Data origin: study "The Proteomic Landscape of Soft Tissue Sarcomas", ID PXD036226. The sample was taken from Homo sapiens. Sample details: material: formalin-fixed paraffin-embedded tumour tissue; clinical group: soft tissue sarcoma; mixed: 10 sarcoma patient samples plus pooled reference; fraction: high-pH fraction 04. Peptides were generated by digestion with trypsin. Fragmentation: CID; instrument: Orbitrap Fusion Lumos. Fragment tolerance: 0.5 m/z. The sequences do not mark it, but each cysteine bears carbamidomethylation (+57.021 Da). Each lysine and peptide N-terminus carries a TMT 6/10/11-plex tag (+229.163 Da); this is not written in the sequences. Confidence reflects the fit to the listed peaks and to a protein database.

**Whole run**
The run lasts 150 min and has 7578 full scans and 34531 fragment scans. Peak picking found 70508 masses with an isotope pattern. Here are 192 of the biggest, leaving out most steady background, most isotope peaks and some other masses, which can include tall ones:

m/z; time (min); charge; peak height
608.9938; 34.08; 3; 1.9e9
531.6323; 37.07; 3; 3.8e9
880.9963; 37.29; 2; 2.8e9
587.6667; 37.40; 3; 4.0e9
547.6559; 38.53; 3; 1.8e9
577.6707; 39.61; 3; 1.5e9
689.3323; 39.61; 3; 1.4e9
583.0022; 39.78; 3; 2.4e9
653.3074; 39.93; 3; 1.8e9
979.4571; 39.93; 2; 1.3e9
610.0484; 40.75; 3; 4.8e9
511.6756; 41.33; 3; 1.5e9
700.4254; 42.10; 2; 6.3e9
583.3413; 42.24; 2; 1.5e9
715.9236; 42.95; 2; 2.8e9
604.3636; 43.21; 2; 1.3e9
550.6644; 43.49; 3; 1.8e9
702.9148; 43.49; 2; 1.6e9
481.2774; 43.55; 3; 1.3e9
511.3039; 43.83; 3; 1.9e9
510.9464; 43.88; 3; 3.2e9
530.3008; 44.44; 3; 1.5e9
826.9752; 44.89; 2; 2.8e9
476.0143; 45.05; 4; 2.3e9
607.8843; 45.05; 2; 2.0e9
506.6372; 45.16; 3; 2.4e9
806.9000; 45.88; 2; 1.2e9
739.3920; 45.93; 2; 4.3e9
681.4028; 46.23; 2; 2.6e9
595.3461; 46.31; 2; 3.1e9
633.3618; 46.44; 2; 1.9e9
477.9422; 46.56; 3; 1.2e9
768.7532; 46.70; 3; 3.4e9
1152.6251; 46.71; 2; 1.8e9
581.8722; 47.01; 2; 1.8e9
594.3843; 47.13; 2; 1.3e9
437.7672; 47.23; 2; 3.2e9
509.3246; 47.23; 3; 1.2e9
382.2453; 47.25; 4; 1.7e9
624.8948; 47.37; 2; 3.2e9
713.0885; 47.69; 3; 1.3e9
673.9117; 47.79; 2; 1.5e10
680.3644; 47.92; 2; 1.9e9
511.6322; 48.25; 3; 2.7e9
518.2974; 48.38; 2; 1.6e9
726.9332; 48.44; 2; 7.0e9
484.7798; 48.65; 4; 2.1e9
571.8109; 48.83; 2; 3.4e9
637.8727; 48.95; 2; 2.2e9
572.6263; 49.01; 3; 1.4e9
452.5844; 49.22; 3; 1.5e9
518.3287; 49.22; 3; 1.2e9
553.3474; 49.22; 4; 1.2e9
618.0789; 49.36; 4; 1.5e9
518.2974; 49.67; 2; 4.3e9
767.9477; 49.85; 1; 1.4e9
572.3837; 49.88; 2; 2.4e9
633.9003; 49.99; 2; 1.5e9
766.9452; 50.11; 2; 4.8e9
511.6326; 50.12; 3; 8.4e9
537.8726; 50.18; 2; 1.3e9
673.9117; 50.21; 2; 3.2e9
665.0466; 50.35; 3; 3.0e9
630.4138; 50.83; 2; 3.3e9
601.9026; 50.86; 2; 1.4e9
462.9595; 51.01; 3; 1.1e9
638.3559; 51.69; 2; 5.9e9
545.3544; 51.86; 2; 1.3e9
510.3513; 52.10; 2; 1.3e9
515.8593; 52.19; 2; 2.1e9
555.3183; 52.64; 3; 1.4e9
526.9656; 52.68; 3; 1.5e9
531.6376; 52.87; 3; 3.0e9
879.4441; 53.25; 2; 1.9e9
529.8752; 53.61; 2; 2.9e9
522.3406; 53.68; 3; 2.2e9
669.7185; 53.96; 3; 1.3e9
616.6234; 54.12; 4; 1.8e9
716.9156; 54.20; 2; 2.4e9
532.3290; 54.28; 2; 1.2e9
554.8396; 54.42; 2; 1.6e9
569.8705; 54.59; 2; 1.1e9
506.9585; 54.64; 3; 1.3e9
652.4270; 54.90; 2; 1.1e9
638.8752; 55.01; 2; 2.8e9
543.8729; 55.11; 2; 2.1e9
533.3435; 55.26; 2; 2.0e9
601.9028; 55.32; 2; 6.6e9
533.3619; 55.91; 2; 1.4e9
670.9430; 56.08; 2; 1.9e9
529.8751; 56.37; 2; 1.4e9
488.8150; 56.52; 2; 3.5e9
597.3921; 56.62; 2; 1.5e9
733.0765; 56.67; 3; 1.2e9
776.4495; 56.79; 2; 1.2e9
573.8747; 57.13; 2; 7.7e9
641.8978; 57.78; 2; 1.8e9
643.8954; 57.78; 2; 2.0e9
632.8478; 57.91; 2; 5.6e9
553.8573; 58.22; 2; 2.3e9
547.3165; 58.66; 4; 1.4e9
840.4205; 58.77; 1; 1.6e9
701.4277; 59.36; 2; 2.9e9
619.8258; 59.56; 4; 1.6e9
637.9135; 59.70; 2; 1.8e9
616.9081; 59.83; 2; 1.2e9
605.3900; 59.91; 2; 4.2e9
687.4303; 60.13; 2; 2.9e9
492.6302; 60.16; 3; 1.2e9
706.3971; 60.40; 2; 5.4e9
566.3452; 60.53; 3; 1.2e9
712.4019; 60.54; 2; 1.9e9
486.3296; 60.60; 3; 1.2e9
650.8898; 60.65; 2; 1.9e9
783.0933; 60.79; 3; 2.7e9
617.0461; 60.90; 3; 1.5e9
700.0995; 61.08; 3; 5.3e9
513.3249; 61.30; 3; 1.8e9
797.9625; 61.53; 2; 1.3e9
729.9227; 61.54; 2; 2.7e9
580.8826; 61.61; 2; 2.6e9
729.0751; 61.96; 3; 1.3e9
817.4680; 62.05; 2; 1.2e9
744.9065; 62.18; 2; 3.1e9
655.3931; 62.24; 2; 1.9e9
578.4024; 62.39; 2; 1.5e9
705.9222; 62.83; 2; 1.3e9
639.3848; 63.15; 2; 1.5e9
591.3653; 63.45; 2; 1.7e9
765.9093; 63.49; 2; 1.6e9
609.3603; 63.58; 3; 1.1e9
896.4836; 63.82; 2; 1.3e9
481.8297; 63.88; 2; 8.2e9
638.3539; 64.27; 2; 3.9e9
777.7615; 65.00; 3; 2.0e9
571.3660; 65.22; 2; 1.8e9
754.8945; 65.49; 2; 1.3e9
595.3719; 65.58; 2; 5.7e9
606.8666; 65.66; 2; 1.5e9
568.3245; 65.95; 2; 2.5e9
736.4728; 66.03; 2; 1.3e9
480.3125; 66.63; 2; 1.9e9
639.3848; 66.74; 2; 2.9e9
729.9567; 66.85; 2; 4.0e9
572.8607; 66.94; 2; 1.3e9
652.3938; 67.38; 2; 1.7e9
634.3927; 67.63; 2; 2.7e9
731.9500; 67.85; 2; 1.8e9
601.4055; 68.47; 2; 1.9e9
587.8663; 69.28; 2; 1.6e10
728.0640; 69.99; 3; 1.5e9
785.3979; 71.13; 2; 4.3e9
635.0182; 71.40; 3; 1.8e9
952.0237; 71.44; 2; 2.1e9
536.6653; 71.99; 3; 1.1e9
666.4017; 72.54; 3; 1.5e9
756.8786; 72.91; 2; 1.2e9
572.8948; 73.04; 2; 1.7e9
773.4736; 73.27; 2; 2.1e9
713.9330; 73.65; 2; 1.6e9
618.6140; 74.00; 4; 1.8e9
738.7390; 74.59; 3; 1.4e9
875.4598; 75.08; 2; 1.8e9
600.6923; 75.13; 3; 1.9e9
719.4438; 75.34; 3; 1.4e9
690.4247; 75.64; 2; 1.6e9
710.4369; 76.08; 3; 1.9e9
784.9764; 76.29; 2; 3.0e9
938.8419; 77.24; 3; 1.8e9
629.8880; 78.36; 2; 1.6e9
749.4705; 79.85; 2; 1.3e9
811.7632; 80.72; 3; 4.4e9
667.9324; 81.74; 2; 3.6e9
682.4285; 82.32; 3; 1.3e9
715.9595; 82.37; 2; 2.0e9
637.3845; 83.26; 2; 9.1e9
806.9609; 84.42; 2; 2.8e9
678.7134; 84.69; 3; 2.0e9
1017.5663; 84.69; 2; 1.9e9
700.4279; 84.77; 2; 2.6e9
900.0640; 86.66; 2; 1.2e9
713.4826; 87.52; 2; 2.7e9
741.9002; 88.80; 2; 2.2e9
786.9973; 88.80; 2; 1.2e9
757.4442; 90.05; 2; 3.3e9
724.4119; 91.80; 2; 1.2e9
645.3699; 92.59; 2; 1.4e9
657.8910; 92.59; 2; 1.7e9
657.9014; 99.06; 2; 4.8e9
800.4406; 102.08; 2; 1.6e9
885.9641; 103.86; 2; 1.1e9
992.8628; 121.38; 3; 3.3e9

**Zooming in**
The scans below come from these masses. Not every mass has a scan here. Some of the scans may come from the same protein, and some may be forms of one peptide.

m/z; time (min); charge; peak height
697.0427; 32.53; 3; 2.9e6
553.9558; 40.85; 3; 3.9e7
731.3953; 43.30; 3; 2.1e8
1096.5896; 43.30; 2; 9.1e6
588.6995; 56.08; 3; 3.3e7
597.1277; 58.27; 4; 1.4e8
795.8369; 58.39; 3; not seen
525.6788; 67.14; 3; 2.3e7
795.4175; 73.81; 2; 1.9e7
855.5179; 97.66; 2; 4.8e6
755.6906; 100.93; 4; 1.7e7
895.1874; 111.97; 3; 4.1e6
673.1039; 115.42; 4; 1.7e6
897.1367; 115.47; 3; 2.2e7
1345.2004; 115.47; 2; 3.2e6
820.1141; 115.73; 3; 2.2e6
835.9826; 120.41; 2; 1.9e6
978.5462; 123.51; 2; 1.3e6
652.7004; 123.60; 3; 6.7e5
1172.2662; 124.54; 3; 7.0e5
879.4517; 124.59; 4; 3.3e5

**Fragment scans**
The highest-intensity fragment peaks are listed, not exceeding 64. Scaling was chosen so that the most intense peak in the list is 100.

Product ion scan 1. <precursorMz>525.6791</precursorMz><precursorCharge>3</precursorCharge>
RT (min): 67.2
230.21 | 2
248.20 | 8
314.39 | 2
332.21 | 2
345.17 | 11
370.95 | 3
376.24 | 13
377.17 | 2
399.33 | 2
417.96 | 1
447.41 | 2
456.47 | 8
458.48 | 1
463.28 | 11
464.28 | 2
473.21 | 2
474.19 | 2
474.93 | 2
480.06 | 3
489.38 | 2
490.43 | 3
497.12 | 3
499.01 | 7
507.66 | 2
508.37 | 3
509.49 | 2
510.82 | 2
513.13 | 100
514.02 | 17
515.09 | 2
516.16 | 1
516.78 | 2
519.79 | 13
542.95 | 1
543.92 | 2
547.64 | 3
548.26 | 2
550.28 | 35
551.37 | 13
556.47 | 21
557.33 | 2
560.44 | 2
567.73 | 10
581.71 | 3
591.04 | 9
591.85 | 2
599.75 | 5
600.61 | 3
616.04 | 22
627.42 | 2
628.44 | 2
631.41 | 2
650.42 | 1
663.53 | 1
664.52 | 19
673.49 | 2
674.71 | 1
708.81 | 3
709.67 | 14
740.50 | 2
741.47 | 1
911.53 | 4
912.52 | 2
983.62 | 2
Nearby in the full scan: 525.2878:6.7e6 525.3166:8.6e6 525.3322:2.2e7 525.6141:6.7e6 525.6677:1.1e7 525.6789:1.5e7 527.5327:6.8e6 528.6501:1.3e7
Top hit: KIPDSISK
Probability: 60%
Alternative assignments: none found
Protein: Leucine-rich repeat-containing protein 18 (LRRC18, Q8N456), if the peptide is right
Assigned peaks: 376.24 -> y1 | 377.17 -> y1+i | 463.28 -> y2 | 464.28 -> y2+i | 519.79 -> precursor-H2O³⁺

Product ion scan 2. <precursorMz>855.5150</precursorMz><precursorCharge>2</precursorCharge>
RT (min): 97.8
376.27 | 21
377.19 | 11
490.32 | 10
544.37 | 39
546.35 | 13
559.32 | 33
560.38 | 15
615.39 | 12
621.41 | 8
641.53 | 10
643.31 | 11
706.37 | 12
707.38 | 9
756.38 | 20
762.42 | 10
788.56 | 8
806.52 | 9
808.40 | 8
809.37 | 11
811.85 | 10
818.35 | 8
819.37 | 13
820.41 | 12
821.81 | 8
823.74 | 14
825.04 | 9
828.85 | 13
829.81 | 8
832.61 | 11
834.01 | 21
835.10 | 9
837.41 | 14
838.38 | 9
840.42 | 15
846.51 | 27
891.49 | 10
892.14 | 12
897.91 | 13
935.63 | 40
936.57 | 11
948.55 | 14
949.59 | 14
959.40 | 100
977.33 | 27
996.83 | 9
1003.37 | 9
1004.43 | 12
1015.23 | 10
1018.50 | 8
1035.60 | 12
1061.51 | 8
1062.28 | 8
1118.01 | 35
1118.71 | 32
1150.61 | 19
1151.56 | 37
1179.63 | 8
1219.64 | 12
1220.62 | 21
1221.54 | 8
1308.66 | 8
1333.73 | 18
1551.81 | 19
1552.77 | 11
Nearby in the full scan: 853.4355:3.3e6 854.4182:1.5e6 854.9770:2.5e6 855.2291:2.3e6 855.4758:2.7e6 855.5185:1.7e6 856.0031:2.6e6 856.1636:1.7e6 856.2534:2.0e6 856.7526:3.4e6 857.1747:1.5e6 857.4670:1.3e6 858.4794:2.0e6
Top hit: TYVESILEGIK
Probability: 75%
Alternative assignments: M[Oxidation]IDSGDKLK, probability 10%
Protein: N6-Methyl-AMP deaminase (MAPDA, Q6DHV7), if the peptide is right
Assigned peaks (first sequence): 376.27 -> y1 | 546.35 -> y3 | 559.32 -> y8²⁺ | 788.56 -> y5 | 809.37 -> b5 | 846.51 -> precursor-H2O²⁺ | 1018.50 -> b7-NH3 | 1035.60 -> b7 | 1118.01 -> y8

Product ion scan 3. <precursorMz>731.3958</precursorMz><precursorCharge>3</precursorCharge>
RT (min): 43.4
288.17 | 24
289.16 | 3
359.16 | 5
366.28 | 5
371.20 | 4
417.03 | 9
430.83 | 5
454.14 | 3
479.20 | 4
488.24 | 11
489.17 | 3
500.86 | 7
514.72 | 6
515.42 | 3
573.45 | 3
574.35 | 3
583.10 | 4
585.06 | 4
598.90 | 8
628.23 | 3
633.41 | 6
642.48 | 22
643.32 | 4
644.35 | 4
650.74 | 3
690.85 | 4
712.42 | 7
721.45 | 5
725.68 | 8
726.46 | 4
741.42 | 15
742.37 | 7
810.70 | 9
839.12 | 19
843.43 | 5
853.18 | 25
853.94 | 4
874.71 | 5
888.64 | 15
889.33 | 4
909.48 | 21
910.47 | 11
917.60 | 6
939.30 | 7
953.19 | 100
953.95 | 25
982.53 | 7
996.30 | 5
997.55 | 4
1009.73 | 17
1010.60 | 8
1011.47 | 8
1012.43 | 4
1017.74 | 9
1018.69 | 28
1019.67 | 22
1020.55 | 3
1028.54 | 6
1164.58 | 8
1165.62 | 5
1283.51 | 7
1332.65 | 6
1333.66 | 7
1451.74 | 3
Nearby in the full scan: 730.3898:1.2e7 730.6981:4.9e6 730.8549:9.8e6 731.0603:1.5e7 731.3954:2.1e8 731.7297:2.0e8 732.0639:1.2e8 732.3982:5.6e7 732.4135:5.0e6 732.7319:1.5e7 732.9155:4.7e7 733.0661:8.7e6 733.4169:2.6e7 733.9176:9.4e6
Top hit: EESREPAPASPAPAGVEIR
Probability: 99%
Alternative assignments: none found
Protein: Isoform LCRMP-4 of Dihydropyrimidinase-related protein 3 (DPYSL3, Q14195-2)
Assigned peaks: 288.17 -> y2 | 359.16 -> b1 | 366.28 -> b4²⁺ | 371.20 -> y7²⁺ | 417.03 -> y3 | 430.83 -> b5²⁺ | 479.20 -> b6²⁺ | 488.24 -> b2 | 489.17 -> b2+i | 514.72 -> b7²⁺ | 573.45 -> y5 | 598.90 -> b9²⁺ | 642.48 -> b10²⁺ | 644.35 -> y6 | 690.85 -> b11²⁺ | 741.42 -> y7 | 742.37 -> y7+i | 810.70 -> b14²⁺ | 839.12 -> b15²⁺ | 843.43 -> b5-NH3 | 853.18 -> y17²⁺ | 888.64 -> b16²⁺ | 909.48 -> y9 | 910.47 -> y9+i | 917.60 -> y18²⁺ | 953.19 -> b17²⁺ | 1009.73 -> b18²⁺ | 1028.54 -> b7 | 1164.58 -> y12 | 1165.62 -> y12+i | 1283.51 -> b10 | 1332.65 -> y14 | 1451.74 -> b12

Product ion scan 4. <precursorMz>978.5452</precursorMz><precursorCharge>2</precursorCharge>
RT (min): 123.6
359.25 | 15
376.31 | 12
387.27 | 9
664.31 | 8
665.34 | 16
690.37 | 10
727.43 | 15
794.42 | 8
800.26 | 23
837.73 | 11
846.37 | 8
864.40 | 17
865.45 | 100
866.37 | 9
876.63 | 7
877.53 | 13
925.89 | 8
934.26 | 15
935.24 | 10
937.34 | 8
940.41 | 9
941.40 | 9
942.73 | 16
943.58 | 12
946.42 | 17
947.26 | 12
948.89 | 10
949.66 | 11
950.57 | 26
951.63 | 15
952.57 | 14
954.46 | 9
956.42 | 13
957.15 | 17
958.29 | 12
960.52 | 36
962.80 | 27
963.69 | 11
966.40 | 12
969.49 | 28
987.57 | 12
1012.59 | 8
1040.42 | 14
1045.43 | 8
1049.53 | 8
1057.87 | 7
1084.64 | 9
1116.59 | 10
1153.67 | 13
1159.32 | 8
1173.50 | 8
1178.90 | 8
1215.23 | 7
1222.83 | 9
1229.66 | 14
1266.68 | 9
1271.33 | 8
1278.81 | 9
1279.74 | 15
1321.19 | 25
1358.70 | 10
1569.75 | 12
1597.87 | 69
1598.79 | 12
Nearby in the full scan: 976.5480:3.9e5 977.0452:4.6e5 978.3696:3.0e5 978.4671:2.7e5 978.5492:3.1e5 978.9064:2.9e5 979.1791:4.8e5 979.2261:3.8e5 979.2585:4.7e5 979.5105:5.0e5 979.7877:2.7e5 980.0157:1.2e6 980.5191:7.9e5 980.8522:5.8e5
Top hit: EPAAEIEALLGMDLVR
Probability: 99%
Alternative assignments: none found
Protein: Secernin-1 (SCRN1, Q12765)
Assigned peaks: 359.25 -> b1 | 387.27 -> y3 | 690.37 -> y6 | 727.43 -> b5 | 969.49 -> b7 | 987.57 -> y9 | 1012.59 -> a8 | 1040.42 -> b8 | 1116.59 -> y10 | 1153.67 -> b9 | 1229.66 -> y11 | 1266.68 -> b10 | 1358.70 -> y12 | 1569.75 -> b13 | 1597.87 -> y15 | 1598.79 -> y15+i

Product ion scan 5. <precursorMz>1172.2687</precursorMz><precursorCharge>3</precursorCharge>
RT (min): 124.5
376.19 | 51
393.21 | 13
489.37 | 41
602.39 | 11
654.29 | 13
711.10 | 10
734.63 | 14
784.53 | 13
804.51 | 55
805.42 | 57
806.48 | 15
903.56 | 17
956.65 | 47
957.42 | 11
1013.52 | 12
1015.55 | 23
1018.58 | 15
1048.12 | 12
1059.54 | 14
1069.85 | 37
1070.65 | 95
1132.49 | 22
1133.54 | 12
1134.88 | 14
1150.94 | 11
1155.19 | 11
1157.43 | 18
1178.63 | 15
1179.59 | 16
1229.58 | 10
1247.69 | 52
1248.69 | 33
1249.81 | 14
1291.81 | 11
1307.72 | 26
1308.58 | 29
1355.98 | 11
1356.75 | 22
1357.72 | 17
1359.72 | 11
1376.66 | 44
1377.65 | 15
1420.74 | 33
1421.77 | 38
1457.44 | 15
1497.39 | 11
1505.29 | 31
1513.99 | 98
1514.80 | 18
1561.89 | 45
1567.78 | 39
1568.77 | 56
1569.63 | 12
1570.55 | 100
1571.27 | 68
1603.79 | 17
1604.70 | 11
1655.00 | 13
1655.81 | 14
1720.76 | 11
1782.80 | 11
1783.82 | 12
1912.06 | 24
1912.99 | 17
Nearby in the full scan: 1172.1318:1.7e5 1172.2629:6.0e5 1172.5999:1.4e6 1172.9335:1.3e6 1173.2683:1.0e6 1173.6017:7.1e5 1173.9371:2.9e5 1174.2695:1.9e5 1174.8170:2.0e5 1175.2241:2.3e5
Top hit: YPDEAPLYEIFSQENLEDNDVSDILK
Probability: 99%
Alternative assignments: none found
Protein: RWD domain-containing protein 1 (RWDD1, Q9H446)
Assigned peaks: 376.19 -> y1 | 393.21 -> b1 | 489.37 -> y2 | 602.39 -> y3 | 654.29 -> b9²⁺ | 711.10 -> b10²⁺ | 784.53 -> b11²⁺ | 804.51 -> y5 | 805.42 -> b5 | 806.48 -> b5+i | 903.56 -> y6 | 956.65 -> b14²⁺ | 1013.52 -> b15²⁺ | 1015.55 -> b7 | 1018.58 -> y7 | 1048.12 -> y16²⁺ | 1069.85 -> b16²⁺ | 1134.88 -> b17²⁺ | 1178.63 -> b8 | 1229.58 -> y9-H2O | 1247.69 -> y9 | 1248.69 -> y9+i | 1355.98 -> y21²⁺ or b21²⁺ | 1359.72 -> y10-NH3 | 1376.66 -> y10 | 1377.65 -> y10+i | 1420.74 -> b10 | 1457.44 -> b23²⁺ | 1513.99 -> b24²⁺ | 1561.89 -> y25²⁺ | 1567.78 -> b11 | 1570.55 -> b25²⁺ | 1603.79 -> y12 | 1604.70 -> y12+i | 1782.80 -> b13 | 1783.82 -> b13+i | 1912.06 -> b14 | 1912.99 -> b14+i

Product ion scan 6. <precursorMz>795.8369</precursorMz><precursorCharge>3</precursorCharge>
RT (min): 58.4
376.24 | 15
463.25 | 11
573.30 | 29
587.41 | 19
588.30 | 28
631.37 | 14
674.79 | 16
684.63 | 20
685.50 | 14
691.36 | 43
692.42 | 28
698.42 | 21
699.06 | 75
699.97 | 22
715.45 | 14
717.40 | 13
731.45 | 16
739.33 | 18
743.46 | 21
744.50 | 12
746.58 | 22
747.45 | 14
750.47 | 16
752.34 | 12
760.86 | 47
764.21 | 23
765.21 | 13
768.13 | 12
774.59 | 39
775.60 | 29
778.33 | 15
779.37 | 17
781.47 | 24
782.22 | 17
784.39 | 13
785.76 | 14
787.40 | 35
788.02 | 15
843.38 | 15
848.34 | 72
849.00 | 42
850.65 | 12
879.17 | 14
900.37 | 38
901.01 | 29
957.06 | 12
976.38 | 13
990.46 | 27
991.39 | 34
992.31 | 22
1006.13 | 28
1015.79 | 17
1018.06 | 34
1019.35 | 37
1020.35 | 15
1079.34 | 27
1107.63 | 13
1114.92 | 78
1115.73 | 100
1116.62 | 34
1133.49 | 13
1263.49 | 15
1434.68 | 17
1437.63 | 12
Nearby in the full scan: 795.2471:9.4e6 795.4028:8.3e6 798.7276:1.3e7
Top hit: KPAAVLKPSDWEK
Probability: 95%
Alternative assignments: none found
Protein: 5'-3' exoribonuclease 2 (XRN2, Q9H0D6)
Assigned peaks: 376.24 -> y1 | 463.25 -> b5²⁺ | 587.41 -> b1 | 674.79 -> y7²⁺ | 684.63 -> b2 | 691.36 -> y3 | 698.42 -> b7²⁺ | 848.34 -> b10²⁺ | 900.37 -> y12²⁺ | 990.46 -> y6

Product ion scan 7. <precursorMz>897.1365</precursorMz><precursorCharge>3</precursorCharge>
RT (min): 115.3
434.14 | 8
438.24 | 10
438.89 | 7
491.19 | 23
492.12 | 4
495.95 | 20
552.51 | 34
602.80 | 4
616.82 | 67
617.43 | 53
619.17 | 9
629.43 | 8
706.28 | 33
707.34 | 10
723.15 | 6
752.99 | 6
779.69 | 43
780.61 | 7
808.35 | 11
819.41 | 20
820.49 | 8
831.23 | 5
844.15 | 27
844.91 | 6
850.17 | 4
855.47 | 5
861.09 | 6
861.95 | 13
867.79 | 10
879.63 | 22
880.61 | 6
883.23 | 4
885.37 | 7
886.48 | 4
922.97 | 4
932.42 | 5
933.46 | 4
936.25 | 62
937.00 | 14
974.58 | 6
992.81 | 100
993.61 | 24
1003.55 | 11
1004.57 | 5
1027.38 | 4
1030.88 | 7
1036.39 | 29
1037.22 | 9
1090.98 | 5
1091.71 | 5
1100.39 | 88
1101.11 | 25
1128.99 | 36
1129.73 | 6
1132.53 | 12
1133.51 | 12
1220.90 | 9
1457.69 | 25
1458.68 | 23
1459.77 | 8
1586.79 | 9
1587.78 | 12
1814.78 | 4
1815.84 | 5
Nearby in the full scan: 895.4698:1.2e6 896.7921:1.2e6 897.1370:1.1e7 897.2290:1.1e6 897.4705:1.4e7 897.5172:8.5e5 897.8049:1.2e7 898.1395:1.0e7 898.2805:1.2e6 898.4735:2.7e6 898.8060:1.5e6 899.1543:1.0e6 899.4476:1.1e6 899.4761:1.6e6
Top hit: RFQTIDIEPDIEALLSQGPSCA
Probability: 99%
Alternative assignments: none found
Protein: Glutathione peroxidase 1 (GPX1, P07203)
Assigned peaks: 434.14 -> y4 | 438.24 -> b5²⁺ | 491.19 -> y5 | 492.12 -> y5+i | 495.95 -> b6²⁺ | 552.51 -> b7²⁺ | 616.82 -> b8²⁺ | 619.17 -> y6 | 706.28 -> y7 | 707.34 -> y7+i | 779.69 -> b11²⁺ | 819.41 -> y8 | 820.49 -> y8+i | 844.15 -> b12²⁺ | 879.63 -> b13²⁺ | 932.42 -> y9 | 936.25 -> b14²⁺ | 992.81 -> b15²⁺ | 1003.55 -> y10 | 1004.57 -> y10+i | 1036.39 -> b16²⁺ | 1100.39 -> b17²⁺ | 1128.99 -> b18²⁺ | 1132.53 -> y11 | 1220.90 -> b20²⁺ | 1457.69 -> y14 | 1458.68 -> y14+i | 1586.79 -> y15 | 1814.78 -> y17 | 1815.84 -> y17+i

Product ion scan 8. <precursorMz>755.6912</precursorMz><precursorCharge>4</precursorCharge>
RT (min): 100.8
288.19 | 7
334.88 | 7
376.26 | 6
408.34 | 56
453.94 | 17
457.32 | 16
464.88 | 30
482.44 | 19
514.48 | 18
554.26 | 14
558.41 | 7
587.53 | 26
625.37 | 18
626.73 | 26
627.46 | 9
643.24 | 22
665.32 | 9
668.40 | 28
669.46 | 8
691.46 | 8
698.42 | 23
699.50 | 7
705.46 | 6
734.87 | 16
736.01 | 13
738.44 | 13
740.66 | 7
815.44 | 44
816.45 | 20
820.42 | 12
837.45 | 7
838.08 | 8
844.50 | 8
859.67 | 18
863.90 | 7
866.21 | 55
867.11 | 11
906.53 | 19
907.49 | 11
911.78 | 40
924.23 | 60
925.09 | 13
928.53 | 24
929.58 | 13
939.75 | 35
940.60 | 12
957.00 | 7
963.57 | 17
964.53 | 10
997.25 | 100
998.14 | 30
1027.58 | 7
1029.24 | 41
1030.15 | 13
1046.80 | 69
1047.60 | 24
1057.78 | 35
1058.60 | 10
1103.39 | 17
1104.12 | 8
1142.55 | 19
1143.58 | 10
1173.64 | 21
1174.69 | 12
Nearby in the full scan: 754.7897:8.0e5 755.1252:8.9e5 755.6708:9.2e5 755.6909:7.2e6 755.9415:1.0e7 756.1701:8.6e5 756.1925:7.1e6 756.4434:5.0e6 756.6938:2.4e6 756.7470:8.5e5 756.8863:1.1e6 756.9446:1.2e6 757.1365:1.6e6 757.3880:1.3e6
Top hit: LNPNFLVDFGKE[Methyl]PLGPALAHELR
Probability: 85%
Alternative assignments: none found
Protein: Methanethiol oxidase (SELENBP1, Q13228)
Assigned peaks: 288.19 -> y2 | 334.88 -> b4²⁺ | 408.34 -> b5²⁺ | 453.94 -> y8²⁺ | 457.32 -> b2 | 482.44 -> y9²⁺ | 554.26 -> y4 | 587.53 -> y11²⁺ | 625.37 -> y5 | 668.40 -> b4 | 669.46 -> b4+i | 738.44 -> y6 | 815.44 -> b5 | 816.45 -> b5+i | 837.45 -> y13²⁺ | 866.21 -> y14²⁺ | 906.53 -> y8 | 907.49 -> y8+i | 911.78 -> b21³⁺ | 924.23 -> b12²⁺ | 928.53 -> b6 | 929.58 -> b6+i | 939.75 -> y15²⁺ | 963.57 -> y9 | 964.53 -> y9+i | 997.25 -> y16²⁺ | 1027.58 -> b7 | 1029.24 -> b14²⁺ | 1046.80 -> y17²⁺ | 1057.78 -> b15²⁺ | 1103.39 -> y18²⁺ | 1142.55 -> b8 | 1143.58 -> b8+i | 1173.64 -> y11 | 1174.69 -> y11+i

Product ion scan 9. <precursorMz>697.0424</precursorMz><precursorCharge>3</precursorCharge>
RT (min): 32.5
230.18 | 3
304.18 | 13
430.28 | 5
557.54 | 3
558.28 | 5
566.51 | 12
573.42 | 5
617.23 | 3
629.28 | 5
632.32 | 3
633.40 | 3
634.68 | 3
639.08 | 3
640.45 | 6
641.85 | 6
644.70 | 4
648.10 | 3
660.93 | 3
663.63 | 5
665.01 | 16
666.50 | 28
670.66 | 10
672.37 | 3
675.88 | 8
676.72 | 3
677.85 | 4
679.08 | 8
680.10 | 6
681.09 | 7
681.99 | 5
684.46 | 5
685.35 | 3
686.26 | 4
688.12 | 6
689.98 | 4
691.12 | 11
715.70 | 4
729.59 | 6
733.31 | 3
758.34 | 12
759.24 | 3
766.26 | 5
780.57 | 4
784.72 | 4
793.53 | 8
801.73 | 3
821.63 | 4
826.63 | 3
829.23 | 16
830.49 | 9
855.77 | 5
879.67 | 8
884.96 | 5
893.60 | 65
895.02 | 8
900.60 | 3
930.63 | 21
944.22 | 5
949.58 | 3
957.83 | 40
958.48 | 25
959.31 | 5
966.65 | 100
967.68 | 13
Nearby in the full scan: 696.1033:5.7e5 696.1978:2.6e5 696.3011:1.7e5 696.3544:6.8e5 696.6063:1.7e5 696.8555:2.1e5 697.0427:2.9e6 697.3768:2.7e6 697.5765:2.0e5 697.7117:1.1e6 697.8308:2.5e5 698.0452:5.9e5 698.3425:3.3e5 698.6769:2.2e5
Top hit: not identified

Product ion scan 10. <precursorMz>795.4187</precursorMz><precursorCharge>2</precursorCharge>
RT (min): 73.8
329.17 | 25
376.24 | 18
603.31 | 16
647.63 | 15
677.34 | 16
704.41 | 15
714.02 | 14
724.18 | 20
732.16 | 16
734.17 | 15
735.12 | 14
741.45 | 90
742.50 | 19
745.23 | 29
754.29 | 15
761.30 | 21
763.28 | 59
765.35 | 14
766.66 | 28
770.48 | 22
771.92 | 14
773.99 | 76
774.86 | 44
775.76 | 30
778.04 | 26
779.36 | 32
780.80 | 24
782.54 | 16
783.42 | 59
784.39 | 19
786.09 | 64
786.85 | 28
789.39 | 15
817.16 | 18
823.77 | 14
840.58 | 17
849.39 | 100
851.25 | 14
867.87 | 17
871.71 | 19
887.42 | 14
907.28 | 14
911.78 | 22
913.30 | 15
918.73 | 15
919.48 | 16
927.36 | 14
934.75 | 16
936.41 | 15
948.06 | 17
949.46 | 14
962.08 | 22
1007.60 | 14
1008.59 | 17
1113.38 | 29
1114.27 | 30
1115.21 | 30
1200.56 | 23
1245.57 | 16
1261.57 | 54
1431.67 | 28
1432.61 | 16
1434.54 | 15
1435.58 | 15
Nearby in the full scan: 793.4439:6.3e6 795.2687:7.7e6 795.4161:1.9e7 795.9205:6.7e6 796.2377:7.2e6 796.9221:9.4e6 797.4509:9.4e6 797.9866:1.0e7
Top hit: CSSLGDLLGEGPR
Probability: 99%
Alternative assignments: none found
Protein: Pleckstrin homology domain-containing family O member 2 (PLEKHO2, Q8TD55)
Assigned peaks: 329.17 -> y3 | 677.34 -> b4 | 741.45 -> y7 | 742.50 -> y7+i | 786.09 -> precursor-H2O²⁺ | 849.39 -> b6 | 913.30 -> y9 | 1200.56 -> y12 | 1261.57 -> b10

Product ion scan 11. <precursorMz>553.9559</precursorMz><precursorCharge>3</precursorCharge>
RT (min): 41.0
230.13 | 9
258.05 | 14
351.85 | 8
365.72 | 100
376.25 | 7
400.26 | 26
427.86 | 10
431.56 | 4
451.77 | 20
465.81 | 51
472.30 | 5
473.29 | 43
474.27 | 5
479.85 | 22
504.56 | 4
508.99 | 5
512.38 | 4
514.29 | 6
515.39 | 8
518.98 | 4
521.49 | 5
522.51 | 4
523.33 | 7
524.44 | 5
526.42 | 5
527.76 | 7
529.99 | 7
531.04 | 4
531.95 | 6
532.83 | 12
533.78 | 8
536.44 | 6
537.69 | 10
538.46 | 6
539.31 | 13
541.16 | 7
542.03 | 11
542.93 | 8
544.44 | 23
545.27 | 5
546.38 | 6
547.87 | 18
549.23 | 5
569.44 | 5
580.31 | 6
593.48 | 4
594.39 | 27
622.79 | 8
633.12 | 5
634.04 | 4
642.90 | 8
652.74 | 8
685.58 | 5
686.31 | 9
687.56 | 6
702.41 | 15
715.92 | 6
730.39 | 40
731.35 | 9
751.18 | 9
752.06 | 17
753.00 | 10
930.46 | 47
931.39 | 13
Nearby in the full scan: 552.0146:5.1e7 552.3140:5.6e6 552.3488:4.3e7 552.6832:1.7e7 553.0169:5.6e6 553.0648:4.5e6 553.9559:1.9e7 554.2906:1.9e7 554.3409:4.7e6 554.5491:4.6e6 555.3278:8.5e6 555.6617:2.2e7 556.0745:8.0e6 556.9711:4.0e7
Top hit: YHGDPMPCPK
Probability: 99%
Alternative assignments: none found
Protein: Complement C1s subcomponent (C1S, P09871)
Assigned peaks: 351.85 -> b4²⁺ | 365.72 -> y4²⁺ | 376.25 -> y1 | 400.26 -> b5²⁺ | 465.81 -> b6²⁺ | 473.29 -> y2 | 474.27 -> y2+i | 479.85 -> y6²⁺ | 512.38 -> b2-H2O | 514.29 -> b7²⁺ | 537.69 -> y7²⁺ | 594.39 -> b8²⁺ | 642.90 -> b9²⁺ | 702.41 -> b4 | 730.39 -> y4 | 731.35 -> y4+i | 930.46 -> b6 | 931.39 -> b6+i

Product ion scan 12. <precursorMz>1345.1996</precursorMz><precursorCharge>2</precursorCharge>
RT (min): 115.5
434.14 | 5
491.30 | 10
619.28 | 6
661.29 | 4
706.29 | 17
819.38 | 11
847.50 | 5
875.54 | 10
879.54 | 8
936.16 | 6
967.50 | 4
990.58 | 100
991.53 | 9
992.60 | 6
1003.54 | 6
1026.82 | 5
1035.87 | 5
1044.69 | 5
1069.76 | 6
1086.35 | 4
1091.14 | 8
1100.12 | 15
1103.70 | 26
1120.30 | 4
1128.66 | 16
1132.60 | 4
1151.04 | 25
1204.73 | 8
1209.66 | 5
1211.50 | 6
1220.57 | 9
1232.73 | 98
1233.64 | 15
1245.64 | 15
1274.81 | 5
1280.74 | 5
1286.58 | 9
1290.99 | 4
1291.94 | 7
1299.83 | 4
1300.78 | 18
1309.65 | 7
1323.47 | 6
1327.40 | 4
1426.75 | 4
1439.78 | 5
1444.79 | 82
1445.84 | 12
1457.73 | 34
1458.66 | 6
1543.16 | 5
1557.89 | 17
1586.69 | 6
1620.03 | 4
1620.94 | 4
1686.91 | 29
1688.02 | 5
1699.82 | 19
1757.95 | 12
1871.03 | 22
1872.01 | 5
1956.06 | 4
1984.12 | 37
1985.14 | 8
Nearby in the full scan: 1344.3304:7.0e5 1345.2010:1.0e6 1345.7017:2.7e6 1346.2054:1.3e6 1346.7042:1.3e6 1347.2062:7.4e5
The same neutral mass as scan 7, in a different charge state and at about the same time. Recurring here: scan 7's y5, y6, y7, y8, y10, y11, y14 and y15.
Top hit: RFQTIDIEPDIEALLSQGPSCA
Probability: 99%
Alternative assignments: none found
Protein: Glutathione peroxidase 1 (GPX1, P07203)
Assigned peaks: 434.14 -> y4 | 491.30 -> y5 | 619.28 -> y6 | 661.29 -> b3 | 706.29 -> y7 | 819.38 -> y8 | 847.50 -> a5 | 875.54 -> b5 | 879.54 -> b13²⁺ | 936.16 -> b14²⁺ | 990.58 -> b6 | 991.53 -> b6+i | 1003.54 -> y10 | 1100.12 -> b17²⁺ | 1103.70 -> b7 | 1128.66 -> b18²⁺ | 1132.60 -> y11 | 1204.73 -> a8 | 1232.73 -> b8 | 1233.64 -> b8+i | 1245.64 -> y12 | 1300.78 -> b21²⁺ | 1426.75 -> b10-H2O | 1439.78 -> y14-H2O | 1444.79 -> b10 | 1445.84 -> b10+i | 1457.73 -> y14 | 1458.66 -> y14+i | 1557.89 -> b11 | 1586.69 -> y15 | 1686.91 -> b12 | 1688.02 -> b12+i | 1699.82 -> y16 | 1757.95 -> b13 | 1871.03 -> b14 | 1872.01 -> b14+i | 1956.06 -> a15 | 1984.12 -> b15 | 1985.14 -> b15+i

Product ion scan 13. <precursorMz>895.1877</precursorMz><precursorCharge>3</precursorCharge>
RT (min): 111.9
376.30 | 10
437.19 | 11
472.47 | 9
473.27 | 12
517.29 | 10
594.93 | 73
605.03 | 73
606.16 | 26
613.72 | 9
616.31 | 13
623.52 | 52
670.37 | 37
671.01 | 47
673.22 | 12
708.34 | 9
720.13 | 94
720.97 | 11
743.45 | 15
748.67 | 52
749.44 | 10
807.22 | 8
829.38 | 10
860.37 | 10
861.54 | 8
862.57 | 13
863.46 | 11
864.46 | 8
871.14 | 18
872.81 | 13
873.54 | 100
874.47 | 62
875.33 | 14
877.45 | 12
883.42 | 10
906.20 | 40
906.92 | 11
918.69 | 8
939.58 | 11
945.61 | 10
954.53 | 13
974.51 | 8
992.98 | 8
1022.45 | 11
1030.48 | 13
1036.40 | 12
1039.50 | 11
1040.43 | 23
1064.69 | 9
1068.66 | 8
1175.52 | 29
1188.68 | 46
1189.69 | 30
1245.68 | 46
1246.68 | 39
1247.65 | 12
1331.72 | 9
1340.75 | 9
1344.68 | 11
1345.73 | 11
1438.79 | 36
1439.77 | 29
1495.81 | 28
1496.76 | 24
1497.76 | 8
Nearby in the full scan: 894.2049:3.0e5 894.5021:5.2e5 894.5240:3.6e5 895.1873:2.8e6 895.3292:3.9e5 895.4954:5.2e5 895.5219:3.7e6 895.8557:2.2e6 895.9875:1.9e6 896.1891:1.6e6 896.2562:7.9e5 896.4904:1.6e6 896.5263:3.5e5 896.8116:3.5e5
Top hit: VAQNTPVTWLVGPFAPGITEK
Probability: 99%
Alternative assignments: none found
Protein: Perilipin-3 (PLIN3, O60664)
Assigned peaks: 376.30 -> y1 | 594.93 -> y9²⁺ | 623.52 -> y10²⁺ | 670.37 -> b10²⁺ | 673.22 -> y11²⁺ | 720.13 -> b11²⁺ | 743.45 -> b5 | 748.67 -> b12²⁺ | 873.54 -> y6 | 874.47 -> y6+i | 906.20 -> b15²⁺ | 939.58 -> b7 | 945.61 -> b16-H2O²⁺ | 954.53 -> b16²⁺ | 1039.50 -> b18²⁺ | 1040.43 -> b8 | 1188.68 -> y9 | 1189.69 -> y9+i | 1245.68 -> y10 | 1246.68 -> y10+i | 1344.68 -> y11 | 1345.73 -> y11+i | 1438.79 -> b11 | 1439.77 -> b11+i | 1495.81 -> b12 | 1496.76 -> b12+i

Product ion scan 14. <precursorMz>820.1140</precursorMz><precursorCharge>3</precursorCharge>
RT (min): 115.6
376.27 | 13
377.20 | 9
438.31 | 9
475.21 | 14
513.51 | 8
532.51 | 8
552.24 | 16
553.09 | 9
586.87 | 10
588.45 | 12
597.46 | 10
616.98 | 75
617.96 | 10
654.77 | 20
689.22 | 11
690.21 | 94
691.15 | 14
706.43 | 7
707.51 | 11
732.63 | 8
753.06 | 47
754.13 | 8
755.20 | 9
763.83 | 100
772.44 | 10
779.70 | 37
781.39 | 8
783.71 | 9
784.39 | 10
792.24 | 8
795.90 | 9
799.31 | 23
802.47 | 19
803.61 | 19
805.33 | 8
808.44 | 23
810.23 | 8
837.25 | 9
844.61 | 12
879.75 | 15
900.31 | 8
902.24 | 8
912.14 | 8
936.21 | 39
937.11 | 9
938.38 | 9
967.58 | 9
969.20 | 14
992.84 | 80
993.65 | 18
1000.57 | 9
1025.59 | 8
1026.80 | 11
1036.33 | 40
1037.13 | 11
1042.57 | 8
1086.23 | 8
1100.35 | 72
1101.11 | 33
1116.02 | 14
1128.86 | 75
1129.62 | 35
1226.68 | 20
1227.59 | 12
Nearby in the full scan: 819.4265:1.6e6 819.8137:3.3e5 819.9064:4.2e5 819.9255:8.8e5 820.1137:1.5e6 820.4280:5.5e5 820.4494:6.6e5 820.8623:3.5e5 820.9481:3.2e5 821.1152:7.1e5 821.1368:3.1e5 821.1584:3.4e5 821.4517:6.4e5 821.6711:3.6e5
Compared with scan 12, this peptide measures about 231.06 Da lighter. Recurring here: that scan's b13²⁺, b14²⁺, b17²⁺ and b18²⁺. Moved by the same mass: that scan's y7 to 475.21 (y5 here), y8 to 588.45 (y6 here), y10 to 772.44 (y8 here), y14 to 1226.68 (y12 here).
Top hit: RFQTIDIEPDIEALLSQGPS
Probability: 99%
Alternative assignments: none found
Protein: Glutathione peroxidase 1 (GPX1, P07203)
Assigned peaks: 438.31 -> b5²⁺ | 475.21 -> y5 | 588.45 -> y6 | 616.98 -> b8²⁺ | 772.44 -> y8 | 779.70 -> b11²⁺ | 879.75 -> b13²⁺ | 936.21 -> b14²⁺ | 992.84 -> b15²⁺ | 1036.33 -> b16²⁺ | 1100.35 -> b17²⁺ | 1128.86 -> b18²⁺ | 1226.68 -> y12 | 1227.59 -> y12+i

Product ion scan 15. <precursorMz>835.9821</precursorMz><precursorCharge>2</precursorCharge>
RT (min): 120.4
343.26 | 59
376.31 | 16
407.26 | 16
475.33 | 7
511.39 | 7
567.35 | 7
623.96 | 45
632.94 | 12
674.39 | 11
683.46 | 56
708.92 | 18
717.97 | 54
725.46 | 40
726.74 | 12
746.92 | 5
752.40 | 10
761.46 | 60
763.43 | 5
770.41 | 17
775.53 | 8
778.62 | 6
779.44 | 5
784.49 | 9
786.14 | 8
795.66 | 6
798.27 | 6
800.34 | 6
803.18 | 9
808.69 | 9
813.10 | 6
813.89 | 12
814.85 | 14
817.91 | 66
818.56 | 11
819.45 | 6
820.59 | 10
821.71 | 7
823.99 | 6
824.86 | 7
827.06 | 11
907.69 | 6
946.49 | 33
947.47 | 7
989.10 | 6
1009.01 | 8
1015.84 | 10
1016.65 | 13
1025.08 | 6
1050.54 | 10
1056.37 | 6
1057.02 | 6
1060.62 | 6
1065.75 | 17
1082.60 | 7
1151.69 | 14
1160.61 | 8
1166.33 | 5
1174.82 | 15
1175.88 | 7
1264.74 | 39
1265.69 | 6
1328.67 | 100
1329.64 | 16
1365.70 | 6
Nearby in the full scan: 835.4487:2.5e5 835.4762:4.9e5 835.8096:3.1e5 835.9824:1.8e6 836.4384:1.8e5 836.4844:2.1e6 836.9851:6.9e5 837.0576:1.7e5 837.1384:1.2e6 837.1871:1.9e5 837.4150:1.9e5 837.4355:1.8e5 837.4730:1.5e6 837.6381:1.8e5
Top hit: IPADVDPLTITSSL
Probability: 99%
Alternative assignments: none found
Protein: Alpha-crystallin B chain (CRYAB, P02511)
Assigned peaks: 343.26 -> b1 | 407.26 -> y4 | 511.39 -> b3 | 725.46 -> b5 | 827.06 -> precursor-H2O²⁺ | 946.49 -> y9 | 947.47 -> y9+i | 1050.54 -> b8 | 1151.69 -> b9 | 1160.61 -> y11 | 1264.74 -> b10 | 1265.69 -> b10+i | 1328.67 -> y13 | 1329.64 -> y13+i | 1365.70 -> b11

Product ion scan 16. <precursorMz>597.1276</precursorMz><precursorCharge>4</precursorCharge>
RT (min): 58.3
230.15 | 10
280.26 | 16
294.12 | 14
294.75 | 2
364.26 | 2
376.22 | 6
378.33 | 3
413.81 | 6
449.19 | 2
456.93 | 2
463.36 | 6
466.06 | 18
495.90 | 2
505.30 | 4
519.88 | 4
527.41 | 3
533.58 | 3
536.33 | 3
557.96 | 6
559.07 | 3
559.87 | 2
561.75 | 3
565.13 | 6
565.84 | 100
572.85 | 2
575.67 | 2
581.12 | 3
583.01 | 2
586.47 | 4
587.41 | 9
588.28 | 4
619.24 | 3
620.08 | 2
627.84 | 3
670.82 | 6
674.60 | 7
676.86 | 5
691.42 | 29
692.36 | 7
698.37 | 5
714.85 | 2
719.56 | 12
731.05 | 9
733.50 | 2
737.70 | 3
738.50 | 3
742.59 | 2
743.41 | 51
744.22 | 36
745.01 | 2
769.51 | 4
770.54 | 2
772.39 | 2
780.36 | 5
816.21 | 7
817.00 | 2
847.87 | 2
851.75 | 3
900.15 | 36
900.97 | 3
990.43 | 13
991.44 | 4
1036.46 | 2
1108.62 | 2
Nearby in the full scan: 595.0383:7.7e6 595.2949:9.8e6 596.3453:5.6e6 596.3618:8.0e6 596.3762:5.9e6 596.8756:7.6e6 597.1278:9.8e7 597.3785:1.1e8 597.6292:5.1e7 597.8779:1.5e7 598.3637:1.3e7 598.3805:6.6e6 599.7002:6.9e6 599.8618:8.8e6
Same neutral mass as scan 6, in a different charge state and at about the same time. Recurring here: scan 6's b1, y1, y3, y6, y7²⁺ and y12²⁺.
Top hit: KPAAVLKPSDWEK
Probability: 99%
Alternative assignments: none found
Protein: 5'-3' exoribonuclease 2 (XRN2, Q9H0D6)
Assigned peaks: 294.12 -> b1²⁺ | 376.22 -> y1 | 466.06 -> b7³⁺ | 495.90 -> y6²⁺ | 505.30 -> y2 | 519.88 -> b6²⁺ | 565.84 -> b10³⁺ | 587.41 -> b1 | 588.28 -> b1+i | 674.60 -> y7²⁺ | 691.42 -> y3 | 692.36 -> y3+i | 731.05 -> y8²⁺ | 780.36 -> y9²⁺ | 816.21 -> y10²⁺ | 851.75 -> y11²⁺ | 900.15 -> y12²⁺ | 990.43 -> y6 | 991.44 -> y6+i

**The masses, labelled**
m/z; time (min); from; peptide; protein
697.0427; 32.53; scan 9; not assigned; -
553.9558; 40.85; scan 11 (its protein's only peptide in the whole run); YHGDPMPCPK; C1S (rests on one peptide)
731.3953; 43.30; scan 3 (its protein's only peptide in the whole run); EESREPAPASPAPAGVEIR; DPYSL3 (rests on one peptide)
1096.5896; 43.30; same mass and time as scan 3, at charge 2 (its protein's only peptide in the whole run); EESREPAPASPAPAGVEIR; DPYSL3 (rests on one peptide)
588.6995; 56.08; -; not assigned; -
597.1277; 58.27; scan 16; KPAAVLKPSDWEK; XRN2
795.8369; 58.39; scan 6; KPAAVLKPSDWEK; XRN2
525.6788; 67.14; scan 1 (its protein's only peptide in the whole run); KIPDSISK (uncertain); LRRC18, if the peptide is right (rests on one peptide)
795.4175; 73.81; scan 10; CSSLGDLLGEGPR; PLEKHO2
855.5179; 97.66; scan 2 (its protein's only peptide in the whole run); TYVESILEGIK (uncertain); MAPDA, if the peptide is right (rests on one peptide)
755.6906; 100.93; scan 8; LNPNFLVDFGKE[Methyl]PLGPALAHELR; SELENBP1
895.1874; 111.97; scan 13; VAQNTPVTWLVGPFAPGITEK; PLIN3
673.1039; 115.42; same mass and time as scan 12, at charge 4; RFQTIDIEPDIEALLSQGPSCA; GPX1
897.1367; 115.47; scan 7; RFQTIDIEPDIEALLSQGPSCA; GPX1
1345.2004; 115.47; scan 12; RFQTIDIEPDIEALLSQGPSCA; GPX1
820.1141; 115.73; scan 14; RFQTIDIEPDIEALLSQGPS; GPX1
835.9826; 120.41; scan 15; IPADVDPLTITSSL; CRYAB
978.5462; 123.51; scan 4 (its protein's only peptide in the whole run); EPAAEIEALLGMDLVR; SCRN1 (rests on one peptide)
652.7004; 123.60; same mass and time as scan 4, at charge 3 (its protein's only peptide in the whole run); EPAAEIEALLGMDLVR; SCRN1 (rests on one peptide)
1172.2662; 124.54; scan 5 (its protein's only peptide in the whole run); YPDEAPLYEIFSQENLEDNDVSDILK; RWDD1 (rests on one peptide)
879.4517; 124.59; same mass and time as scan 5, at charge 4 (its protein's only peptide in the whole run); YPDEAPLYEIFSQENLEDNDVSDILK; RWDD1 (rests on one peptide)

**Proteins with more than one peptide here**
- Scans 7, 12 and 14: 2 peptides of Glutathione peroxidase 1 (GPX1, P07203). These scans cover residues 182-203 of its 203 residues.